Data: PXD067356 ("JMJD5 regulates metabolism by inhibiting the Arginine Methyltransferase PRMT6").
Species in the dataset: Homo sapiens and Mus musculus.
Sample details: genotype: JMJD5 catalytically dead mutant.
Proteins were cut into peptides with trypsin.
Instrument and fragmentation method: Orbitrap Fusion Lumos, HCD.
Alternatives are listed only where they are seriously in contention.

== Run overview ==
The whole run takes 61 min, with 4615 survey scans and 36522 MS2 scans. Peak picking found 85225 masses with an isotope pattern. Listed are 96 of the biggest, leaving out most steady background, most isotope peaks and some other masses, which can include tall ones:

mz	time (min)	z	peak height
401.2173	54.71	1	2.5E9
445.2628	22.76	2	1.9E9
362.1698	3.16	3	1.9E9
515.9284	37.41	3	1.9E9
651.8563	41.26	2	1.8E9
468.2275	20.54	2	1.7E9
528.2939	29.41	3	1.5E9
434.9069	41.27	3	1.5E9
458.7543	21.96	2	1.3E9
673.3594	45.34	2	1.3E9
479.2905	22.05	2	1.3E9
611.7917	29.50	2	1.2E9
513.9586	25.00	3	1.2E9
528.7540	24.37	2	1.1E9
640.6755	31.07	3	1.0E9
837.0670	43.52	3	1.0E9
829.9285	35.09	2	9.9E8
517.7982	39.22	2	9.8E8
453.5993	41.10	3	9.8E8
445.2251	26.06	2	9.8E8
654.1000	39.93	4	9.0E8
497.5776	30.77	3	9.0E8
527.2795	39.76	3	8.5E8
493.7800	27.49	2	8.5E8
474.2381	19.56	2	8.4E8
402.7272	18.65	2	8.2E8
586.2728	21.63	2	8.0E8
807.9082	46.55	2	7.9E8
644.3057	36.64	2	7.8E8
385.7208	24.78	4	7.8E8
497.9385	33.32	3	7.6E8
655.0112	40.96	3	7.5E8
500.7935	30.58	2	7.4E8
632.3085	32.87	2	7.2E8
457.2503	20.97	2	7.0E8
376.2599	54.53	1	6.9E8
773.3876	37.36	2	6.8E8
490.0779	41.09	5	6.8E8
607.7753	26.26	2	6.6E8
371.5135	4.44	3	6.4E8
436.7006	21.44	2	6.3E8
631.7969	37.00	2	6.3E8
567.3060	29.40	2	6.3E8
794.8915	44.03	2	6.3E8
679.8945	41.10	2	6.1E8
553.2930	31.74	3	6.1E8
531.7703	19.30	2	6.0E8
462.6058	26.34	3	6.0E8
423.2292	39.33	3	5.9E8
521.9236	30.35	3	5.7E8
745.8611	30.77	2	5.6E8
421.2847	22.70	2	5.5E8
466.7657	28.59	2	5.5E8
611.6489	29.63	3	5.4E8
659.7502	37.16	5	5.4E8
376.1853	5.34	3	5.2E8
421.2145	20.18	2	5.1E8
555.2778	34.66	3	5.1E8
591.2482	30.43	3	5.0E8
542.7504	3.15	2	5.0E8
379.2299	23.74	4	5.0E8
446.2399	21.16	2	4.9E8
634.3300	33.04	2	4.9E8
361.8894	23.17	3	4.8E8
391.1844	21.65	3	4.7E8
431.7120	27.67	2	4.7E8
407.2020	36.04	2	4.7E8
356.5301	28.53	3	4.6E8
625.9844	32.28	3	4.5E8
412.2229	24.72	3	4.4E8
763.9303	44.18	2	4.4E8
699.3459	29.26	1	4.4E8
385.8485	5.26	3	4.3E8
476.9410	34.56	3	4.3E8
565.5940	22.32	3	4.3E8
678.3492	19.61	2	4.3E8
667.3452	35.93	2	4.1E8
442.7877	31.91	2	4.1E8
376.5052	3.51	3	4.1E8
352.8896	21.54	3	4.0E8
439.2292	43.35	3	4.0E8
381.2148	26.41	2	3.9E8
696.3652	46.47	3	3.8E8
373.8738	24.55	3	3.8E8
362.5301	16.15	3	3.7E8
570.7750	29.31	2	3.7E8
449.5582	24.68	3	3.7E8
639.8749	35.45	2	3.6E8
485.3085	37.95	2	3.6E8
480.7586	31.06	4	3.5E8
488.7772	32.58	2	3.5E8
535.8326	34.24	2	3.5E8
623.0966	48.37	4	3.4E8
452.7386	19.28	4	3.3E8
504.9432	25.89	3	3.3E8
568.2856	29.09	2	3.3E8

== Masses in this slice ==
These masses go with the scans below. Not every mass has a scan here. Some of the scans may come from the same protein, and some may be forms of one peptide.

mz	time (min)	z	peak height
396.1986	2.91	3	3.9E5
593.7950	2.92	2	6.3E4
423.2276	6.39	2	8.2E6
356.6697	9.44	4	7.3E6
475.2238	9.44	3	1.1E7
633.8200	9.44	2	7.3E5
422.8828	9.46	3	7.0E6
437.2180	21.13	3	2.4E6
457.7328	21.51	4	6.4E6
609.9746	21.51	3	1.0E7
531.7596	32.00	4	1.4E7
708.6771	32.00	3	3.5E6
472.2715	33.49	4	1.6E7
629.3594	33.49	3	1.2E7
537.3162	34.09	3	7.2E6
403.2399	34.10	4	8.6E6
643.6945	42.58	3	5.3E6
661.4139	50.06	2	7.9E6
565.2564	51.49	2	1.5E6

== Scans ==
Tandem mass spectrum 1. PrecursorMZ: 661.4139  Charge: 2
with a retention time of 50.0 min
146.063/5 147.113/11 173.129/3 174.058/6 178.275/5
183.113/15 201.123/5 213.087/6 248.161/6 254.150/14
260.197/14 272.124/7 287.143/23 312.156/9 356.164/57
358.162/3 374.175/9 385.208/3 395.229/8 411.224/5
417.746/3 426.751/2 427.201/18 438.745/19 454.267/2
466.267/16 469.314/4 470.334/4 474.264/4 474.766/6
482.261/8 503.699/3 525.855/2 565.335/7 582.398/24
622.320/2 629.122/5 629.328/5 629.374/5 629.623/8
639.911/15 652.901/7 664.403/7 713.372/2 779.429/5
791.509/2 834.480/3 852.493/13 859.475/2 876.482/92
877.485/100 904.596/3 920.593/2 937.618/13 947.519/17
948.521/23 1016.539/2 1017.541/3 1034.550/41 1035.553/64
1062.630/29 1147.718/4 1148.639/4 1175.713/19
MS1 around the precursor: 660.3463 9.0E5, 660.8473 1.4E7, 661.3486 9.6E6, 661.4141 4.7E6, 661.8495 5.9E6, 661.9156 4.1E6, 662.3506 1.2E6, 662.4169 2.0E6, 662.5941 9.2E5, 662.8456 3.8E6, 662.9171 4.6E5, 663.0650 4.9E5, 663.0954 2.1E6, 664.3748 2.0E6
First choice: [Carbamyl]-DLLPRLTPILK (medium)
Fragment assignments:
147.11 → y1
260.20 → y2
470.33 → y4
937.62 → y8
469.31 → y8²⁺
525.86 → y9²⁺
582.40 → y10²⁺
272.12 → b2
385.21 → b3
482.26 → b4
852.49 → b7
426.75 → b7²⁺
1062.63 → b9
1175.71 → b10
920.59 → y8-NH3
834.48 → b7-H2O
417.75 → b7-H2O²⁺
466.27 → b8-H2O²⁺
454.27 → a4
1147.72 → a10
652.90 → p-NH3²⁺

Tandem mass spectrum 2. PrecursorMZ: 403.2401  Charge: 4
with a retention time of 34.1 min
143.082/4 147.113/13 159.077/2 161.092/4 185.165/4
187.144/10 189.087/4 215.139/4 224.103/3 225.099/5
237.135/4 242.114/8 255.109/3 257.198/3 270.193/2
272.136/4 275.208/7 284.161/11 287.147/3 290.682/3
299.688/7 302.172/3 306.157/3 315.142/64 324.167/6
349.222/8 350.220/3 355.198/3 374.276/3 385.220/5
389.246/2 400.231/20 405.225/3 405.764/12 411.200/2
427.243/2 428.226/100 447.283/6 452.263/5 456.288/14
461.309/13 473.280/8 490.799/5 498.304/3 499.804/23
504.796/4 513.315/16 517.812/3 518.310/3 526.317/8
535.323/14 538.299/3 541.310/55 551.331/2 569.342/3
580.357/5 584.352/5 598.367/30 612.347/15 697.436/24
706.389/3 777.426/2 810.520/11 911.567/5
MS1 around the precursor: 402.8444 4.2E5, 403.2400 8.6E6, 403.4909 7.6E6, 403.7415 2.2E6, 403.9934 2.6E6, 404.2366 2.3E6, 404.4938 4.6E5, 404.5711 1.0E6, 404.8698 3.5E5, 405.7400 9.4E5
First choice: [Carbamyl]-DRLLASTLVHSVKK (fairly high)
Fragment assignments:
147.11 → y1
275.21 → y2
374.28 → y3
461.31 → y4
598.37 → y5
299.69 → y5²⁺
697.44 → y6
349.22 → y6²⁺
810.52 → y7
405.76 → y7²⁺
911.57 → y8
456.29 → y8²⁺
499.80 → y9²⁺
535.32 → y10²⁺
315.14 → b2
428.23 → b3
541.31 → b4
612.35 → b5
257.20 → y2-H2O
580.36 → y5-H2O
290.68 → y5-H2O²⁺
447.28 → y8-H2O²⁺
490.80 → y9-H2O²⁺
526.32 → y10-H2O²⁺
411.20 → b3-NH3
287.15 → a2
400.23 → a3
513.32 → a4
584.35 → a5
159.08 → AS internal
161.09 → ST-CO internal
187.14 → TL-CO internal
189.09 → ST internal
215.14 → TL internal
225.10 → HS internal
237.14 → VH internal
270.19 → RL internal
284.16 → STL-H2O internal
302.17 → STL internal
306.16 → VHS-H2O internal
324.17 → VHS internal
350.22 → LVH internal
452.26 → HSVK internal

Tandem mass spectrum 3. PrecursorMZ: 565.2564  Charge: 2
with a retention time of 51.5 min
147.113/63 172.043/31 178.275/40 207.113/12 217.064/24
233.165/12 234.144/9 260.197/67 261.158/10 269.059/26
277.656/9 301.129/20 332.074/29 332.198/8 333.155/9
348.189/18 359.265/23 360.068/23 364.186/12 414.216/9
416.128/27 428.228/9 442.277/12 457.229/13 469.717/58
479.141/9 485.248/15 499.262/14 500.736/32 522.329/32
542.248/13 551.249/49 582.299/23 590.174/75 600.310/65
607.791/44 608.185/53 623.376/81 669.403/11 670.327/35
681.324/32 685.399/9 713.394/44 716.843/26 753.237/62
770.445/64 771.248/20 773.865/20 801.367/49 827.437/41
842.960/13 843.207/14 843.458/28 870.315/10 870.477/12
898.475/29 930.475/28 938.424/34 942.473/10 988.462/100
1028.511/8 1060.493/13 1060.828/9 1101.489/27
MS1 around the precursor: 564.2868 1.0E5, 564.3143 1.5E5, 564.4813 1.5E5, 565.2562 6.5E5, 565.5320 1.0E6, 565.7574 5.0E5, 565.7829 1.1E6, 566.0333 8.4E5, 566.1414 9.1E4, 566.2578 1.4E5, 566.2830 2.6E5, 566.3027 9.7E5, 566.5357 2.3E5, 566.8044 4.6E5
First choice: no peptide assigned

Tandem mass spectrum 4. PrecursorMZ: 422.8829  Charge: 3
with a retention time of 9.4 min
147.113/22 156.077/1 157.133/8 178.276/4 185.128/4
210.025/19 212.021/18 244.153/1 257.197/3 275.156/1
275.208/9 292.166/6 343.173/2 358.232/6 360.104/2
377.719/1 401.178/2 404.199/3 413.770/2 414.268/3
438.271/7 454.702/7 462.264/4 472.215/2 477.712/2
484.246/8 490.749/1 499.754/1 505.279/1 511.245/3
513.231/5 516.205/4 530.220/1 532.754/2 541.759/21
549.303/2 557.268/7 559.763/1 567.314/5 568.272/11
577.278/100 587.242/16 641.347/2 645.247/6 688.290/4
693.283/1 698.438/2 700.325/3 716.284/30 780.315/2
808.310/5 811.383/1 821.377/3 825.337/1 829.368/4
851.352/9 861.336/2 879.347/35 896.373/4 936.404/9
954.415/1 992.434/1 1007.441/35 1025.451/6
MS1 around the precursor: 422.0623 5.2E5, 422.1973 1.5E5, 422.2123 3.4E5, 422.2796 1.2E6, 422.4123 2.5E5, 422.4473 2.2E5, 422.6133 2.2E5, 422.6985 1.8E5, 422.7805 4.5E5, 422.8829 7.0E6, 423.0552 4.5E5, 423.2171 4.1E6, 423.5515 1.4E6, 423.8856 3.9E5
First choice: IADREDEYKK (high)
Fragment assignments:
147.11 → y1
275.21 → y2
438.27 → y3
567.31 → y4
811.38 → y6
484.25 → y7²⁺
541.76 → y8²⁺
577.28 → y9²⁺
185.13 → b2
700.33 → b6
829.37 → b7
992.43 → b8
257.20 → y2-H2O
549.30 → y4-H2O
275.16 → y4-H2O²⁺
532.75 → y8-H2O²⁺
568.27 → b5-NH3
157.13 → a2
292.17 → YK internal
343.17 → ADR internal
401.18 → DRE internal
472.22 → ADRE internal
516.21 → DRED internal
530.22 → REDE internal

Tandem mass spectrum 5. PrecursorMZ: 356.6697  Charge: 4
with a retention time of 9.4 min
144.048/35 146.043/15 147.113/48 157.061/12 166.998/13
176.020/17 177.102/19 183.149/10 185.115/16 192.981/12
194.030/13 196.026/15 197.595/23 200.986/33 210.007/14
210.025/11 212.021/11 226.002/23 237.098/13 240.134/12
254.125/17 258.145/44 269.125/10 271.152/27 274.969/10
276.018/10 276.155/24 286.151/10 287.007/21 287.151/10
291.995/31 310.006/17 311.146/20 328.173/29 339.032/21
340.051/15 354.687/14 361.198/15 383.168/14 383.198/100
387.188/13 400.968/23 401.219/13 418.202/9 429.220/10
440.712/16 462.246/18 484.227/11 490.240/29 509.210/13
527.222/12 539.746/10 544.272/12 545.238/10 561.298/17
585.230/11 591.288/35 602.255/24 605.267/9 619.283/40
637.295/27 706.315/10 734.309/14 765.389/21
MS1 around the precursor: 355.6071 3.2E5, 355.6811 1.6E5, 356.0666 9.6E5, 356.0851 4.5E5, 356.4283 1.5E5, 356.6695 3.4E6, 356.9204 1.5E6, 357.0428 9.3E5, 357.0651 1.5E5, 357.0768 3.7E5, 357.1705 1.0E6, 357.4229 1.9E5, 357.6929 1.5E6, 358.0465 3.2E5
First choice: GNRESDGFREEK (high)
Fragment assignments:
147.11 → y1
276.16 → y2
561.30 → y4
354.69 → y5²⁺
765.39 → y6
383.20 → y6²⁺
440.71 → y7²⁺
484.23 → y8²⁺
418.20 → y10³⁺
328.17 → b3
258.15 → y2-H2O
387.19 → y3-H2O
544.27 → y4-NH3
539.75 → y9-H2O²⁺
311.15 → b3-NH3
527.22 → b5-NH3
361.20 → GFR internal
490.24 → GFRE internal

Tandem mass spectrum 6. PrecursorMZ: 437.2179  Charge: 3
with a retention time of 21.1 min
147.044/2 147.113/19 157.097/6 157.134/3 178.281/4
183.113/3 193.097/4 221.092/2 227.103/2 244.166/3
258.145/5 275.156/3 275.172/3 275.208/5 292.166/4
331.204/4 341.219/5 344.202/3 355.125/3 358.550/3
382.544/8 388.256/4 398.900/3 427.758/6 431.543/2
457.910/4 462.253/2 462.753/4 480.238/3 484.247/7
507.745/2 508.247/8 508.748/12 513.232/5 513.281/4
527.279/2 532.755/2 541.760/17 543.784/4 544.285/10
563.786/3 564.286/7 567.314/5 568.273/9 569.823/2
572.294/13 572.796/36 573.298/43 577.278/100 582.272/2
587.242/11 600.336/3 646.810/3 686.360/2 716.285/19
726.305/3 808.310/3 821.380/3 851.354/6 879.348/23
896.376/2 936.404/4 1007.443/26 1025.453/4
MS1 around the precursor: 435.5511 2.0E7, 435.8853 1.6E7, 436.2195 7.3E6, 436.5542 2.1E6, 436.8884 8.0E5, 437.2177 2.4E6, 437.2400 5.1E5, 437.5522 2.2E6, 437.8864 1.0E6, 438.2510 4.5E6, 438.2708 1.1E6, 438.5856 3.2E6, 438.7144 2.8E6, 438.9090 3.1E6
Relative to scan 4, the neutral mass is about 43.00 Da heavier. Shared peaks include that scan's y1, y2, y4, y7²⁺, y8²⁺ and y9²⁺.
First choice: [Carbamyl]-IADREDEYKK (fairly high)
Fragment assignments:
147.11 → y1
275.21 → y2
567.31 → y4
484.25 → y7²⁺
541.76 → y8²⁺
577.28 → y9²⁺
157.10 → b1
582.27 → b9²⁺
275.16 → y4-H2O²⁺
532.76 → y8-H2O²⁺
568.27 → y9-H2O²⁺
726.31 → b6-NH3
431.54 → p-NH3³⁺

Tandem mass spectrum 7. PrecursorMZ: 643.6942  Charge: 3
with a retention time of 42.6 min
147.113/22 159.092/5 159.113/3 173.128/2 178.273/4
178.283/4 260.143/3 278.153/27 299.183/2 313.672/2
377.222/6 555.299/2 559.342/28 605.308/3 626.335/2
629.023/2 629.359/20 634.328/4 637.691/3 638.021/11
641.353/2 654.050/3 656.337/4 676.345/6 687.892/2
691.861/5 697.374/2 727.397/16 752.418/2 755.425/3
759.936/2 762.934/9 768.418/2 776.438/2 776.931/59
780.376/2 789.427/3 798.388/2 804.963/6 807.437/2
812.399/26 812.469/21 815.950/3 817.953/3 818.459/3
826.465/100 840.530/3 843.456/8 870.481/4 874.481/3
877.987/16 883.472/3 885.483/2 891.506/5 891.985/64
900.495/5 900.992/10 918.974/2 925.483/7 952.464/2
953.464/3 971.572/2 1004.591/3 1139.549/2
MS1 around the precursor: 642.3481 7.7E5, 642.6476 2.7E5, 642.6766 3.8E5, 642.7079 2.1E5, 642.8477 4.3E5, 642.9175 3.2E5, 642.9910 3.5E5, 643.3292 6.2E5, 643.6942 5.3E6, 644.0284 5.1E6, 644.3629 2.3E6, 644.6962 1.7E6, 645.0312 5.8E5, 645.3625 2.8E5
First choice: [Carbamyl]-VRQQAADLISRTAVVMK (medium)
Fragment assignments:
147.11 → y1
278.15 → y2
377.22 → y3
891.51 → y8
1004.59 → y9
559.34 → y10²⁺
687.89 → y13²⁺
815.95 → y15²⁺
299.18 → b2
555.30 → b4
626.34 → b5
313.67 → b5²⁺
697.37 → b6
812.40 → b7
925.48 → b8
641.35 → b11²⁺
727.40 → b13²⁺
776.93 → b14²⁺
826.47 → b15²⁺
891.99 → b16²⁺
260.14 → y2-H2O
874.48 → y8-NH3
807.44 → y15-NH3²⁺
885.48 → y16-NH3²⁺
768.42 → b14-NH3²⁺
817.95 → b15-NH3²⁺
883.47 → b16-NH3²⁺
637.69 → p-H2O³⁺
638.02 → p-NH3³⁺
818.46 → b15-NH3²⁺ iso1

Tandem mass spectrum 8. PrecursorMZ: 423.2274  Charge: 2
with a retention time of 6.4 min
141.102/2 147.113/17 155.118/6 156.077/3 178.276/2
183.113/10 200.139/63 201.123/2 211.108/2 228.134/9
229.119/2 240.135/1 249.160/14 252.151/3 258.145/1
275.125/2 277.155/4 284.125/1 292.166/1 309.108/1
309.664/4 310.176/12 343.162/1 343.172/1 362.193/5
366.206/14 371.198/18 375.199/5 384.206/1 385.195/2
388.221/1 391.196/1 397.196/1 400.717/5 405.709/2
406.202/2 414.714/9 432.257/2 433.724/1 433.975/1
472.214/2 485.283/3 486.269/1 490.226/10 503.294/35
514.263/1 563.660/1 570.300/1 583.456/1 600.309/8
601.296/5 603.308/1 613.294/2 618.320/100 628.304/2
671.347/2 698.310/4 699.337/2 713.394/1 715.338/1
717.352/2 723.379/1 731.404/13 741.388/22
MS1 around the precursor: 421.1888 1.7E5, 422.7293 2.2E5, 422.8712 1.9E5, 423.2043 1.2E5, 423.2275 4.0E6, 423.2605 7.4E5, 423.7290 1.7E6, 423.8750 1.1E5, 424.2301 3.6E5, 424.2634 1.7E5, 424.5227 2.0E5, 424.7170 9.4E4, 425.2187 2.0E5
First choice: NLDAREK (high)
Fragment assignments:
147.11 → y1
432.26 → y3
503.29 → y4
252.15 → y4²⁺
618.32 → y5
309.66 → y5²⁺
731.40 → y6
366.21 → y6²⁺
228.13 → b2
343.16 → b3
570.30 → b5
699.34 → b6
258.15 → y2-H2O
485.28 → y4-H2O
486.27 → y4-NH3
600.31 → y5-H2O
601.30 → y5-NH3
713.39 → y6-H2O
211.11 → b2-NH3
200.14 → a2
671.35 → a6
414.71 → p-NH3²⁺
201.12 → LD-CO internal
229.12 → LD internal
343.17 → DAR internal
472.21 → DARE internal

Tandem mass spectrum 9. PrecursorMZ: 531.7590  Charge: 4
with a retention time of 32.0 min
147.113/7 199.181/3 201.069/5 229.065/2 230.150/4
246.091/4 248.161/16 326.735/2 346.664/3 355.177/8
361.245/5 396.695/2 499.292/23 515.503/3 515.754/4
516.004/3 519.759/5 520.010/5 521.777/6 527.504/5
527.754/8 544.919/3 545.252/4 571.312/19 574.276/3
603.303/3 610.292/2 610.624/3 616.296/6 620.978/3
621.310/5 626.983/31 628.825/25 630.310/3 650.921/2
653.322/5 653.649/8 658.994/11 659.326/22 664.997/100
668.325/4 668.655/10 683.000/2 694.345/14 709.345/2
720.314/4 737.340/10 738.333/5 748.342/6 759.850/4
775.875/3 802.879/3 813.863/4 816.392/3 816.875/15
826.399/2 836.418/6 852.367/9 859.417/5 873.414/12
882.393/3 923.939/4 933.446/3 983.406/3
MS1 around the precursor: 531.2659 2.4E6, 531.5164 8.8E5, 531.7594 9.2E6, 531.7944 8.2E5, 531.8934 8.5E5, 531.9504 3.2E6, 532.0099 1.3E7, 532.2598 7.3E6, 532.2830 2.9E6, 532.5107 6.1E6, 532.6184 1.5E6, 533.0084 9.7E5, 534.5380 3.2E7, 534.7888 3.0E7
First choice: MNARTYMDVMREQHLTK (high)
Fragment assignments:
147.11 → y1
248.16 → y2
361.25 → y3
521.78 → y8²⁺
571.31 → y9²⁺
628.83 → y10²⁺
694.35 → y11²⁺
775.88 → y12²⁺
826.40 → y13²⁺
603.30 → y14³⁺
626.98 → y15³⁺
665.00 → y16³⁺
246.09 → b2
574.28 → b5
737.34 → b6
983.41 → b8
813.86 → b13²⁺
882.39 → b14²⁺
230.15 → y2-H2O
229.07 → b2-NH3
720.31 → b6-NH3
709.35 → a6
527.50 → p-NH3⁴⁺
545.25 → MREQ internal
527.75 → p-NH3⁴⁺ iso1

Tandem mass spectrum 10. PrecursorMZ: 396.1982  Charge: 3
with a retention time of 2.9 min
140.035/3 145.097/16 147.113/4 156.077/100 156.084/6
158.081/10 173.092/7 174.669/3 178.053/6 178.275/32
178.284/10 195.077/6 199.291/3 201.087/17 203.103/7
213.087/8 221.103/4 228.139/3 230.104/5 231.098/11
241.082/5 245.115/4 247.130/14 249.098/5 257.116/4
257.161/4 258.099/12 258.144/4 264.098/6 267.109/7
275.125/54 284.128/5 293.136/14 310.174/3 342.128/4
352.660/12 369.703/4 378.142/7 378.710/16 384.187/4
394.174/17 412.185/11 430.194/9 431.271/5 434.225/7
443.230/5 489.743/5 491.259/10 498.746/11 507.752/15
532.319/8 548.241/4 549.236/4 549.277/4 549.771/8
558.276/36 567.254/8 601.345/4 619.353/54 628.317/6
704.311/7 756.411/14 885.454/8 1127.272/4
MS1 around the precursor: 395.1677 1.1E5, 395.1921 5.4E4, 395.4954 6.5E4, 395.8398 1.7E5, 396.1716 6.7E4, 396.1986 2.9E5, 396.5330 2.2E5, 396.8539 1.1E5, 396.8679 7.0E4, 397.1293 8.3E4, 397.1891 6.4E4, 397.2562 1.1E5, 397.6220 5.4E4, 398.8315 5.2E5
First choice: ATEEHSTRQK (high)
Fragment assignments:
147.11 → y1
431.27 → y3
532.32 → y4
619.35 → y5
756.41 → y6
378.71 → y6²⁺
885.45 → y7
443.23 → y7²⁺
507.75 → y8²⁺
558.28 → y9²⁺
173.09 → b2
257.16 → y2-H2O
258.14 → y2-NH3
601.35 → y5-H2O
369.70 → y6-H2O²⁺
434.23 → y7-H2O²⁺
498.75 → y8-H2O²⁺
145.10 → a2

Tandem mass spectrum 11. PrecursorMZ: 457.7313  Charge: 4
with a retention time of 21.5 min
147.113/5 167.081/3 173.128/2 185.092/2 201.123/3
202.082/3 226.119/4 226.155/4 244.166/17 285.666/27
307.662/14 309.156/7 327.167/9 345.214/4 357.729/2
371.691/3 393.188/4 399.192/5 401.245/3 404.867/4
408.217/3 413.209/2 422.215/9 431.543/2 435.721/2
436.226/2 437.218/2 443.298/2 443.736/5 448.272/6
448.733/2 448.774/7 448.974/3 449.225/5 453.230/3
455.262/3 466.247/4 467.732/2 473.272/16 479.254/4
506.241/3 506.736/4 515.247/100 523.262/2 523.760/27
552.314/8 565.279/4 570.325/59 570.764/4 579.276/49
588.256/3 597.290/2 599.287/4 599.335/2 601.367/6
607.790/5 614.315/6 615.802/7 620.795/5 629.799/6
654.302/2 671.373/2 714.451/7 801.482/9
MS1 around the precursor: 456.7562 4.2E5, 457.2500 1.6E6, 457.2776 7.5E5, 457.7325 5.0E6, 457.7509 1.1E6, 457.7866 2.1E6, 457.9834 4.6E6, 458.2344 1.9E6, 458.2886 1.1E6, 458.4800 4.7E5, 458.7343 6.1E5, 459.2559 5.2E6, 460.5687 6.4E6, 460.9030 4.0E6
First choice: RRWDQTADQTPGATPK (high)
Fragment assignments:
147.11 → y1
244.17 → y2
345.21 → y3
473.27 → y5
570.33 → y6
285.67 → y6²⁺
671.37 → y7
614.32 → b4
307.66 → b4²⁺
371.69 → b5²⁺
422.22 → b6²⁺
515.25 → b8²⁺
579.28 → b9²⁺
629.80 → b10²⁺
226.16 → y2-H2O
455.26 → y5-H2O
552.31 → y6-H2O
599.29 → y12-NH3²⁺
597.29 → b4-NH3
413.21 → b6-H2O²⁺
448.73 → b7-H2O²⁺
449.23 → b7-NH3²⁺
506.24 → b8-H2O²⁺
506.74 → b8-NH3²⁺
570.76 → b9-NH3²⁺
620.80 → b10-H2O²⁺
453.23 → p-H2O⁴⁺
226.12 → PGA internal
309.16 → QTP-H2O internal
327.17 → QTP internal

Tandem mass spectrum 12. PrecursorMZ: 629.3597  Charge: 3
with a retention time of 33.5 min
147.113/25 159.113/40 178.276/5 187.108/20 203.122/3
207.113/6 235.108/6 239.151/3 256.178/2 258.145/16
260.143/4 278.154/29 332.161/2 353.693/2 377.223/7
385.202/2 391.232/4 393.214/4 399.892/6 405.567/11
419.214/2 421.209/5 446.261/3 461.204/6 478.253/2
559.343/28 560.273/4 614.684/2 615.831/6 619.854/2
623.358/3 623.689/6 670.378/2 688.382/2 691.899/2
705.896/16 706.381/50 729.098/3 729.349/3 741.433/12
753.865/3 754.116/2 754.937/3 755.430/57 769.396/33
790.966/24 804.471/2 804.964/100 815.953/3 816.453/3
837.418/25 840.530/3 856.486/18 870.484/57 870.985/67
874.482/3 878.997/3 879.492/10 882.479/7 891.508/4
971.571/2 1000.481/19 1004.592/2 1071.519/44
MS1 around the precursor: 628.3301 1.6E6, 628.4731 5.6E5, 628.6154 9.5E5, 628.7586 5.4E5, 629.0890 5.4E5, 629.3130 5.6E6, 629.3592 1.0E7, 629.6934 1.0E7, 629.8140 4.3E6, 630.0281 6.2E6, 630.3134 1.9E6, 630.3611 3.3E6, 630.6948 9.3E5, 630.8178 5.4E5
First choice: VRQQAADLISRTAVVMK (high)
Fragment assignments:
147.11 → y1
278.15 → y2
377.22 → y3
804.47 → y7
891.51 → y8
446.26 → y8²⁺
1004.59 → y9
559.34 → y10²⁺
815.95 → y15²⁺
256.18 → b2
769.40 → b7
385.20 → b7²⁺
882.48 → b8
619.85 → b11²⁺
670.38 → b12²⁺
705.90 → b13²⁺
755.43 → b14²⁺
804.96 → b15²⁺
870.48 → b16²⁺
260.14 → y2-H2O
874.48 → y8-NH3
239.15 → b2-NH3
623.36 → p-H2O³⁺
623.69 → p-NH3³⁺
816.45 → y15²⁺ iso1
870.99 → b16²⁺ iso1
Probably co-isolated: SVAYMPYAEVK/2 at m/z 629.31, with b2 187.11, b3 258.15, b4 421.21, y6 706.38, y7 837.42, y8 1000.48, y9 1071.52

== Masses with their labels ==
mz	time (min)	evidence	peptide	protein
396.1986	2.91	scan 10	ATEEHSTRQK	BCLAF1
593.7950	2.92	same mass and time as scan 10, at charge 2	ATEEHSTRQK	BCLAF1
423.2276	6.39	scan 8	NLDAREK	BCLAF1
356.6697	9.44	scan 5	GNRESDGFREEK	BCLAF1
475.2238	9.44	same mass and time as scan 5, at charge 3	GNRESDGFREEK	BCLAF1
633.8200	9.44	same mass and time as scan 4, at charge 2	IADREDEYKK	SF3B1
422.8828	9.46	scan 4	IADREDEYKK	SF3B1
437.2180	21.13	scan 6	[Carbamyl]-IADREDEYKK	SF3B1
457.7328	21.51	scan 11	RRWDQTADQTPGATPK	SF3B1
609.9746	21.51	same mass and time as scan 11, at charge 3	RRWDQTADQTPGATPK	SF3B1
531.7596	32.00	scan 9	MNARTYMDVMREQHLTK	SF3B1
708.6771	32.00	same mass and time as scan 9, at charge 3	MNARTYMDVMREQHLTK	SF3B1
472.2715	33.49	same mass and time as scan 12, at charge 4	VRQQAADLISRTAVVMK	SF3B1
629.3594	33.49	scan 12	VRQQAADLISRTAVVMK	SF3B1
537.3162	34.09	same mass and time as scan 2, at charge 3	[Carbamyl]-DRLLASTLVHSVKK	BCLAF1
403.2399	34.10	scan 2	[Carbamyl]-DRLLASTLVHSVKK	BCLAF1
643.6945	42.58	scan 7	[Carbamyl]-VRQQAADLISRTAVVMK (uncertain)	SF3B1, if the peptide is right
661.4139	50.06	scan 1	[Carbamyl]-DLLPRLTPILK (uncertain)	SF3B1, if the peptide is right
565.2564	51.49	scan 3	unassigned	-

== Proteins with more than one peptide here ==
- Scans 2, 5, 8 and 10: 4 peptides of Bcl-2-associated transcription factor 1 (BCLAF1, Q9NYF8). These scans cover residues 446-457, 518-524, 568-581 and 638-647 of its 920 residues.
- Scans 4, 6, 9, 11 and 12: 4 peptides of Splicing factor 3B subunit 1 (SF3B1, O75533). These scans cover residues 112-121, 147-163, 198-213 and 947-963 of its 1304 residues. Scans 1 and 7 may belong here too.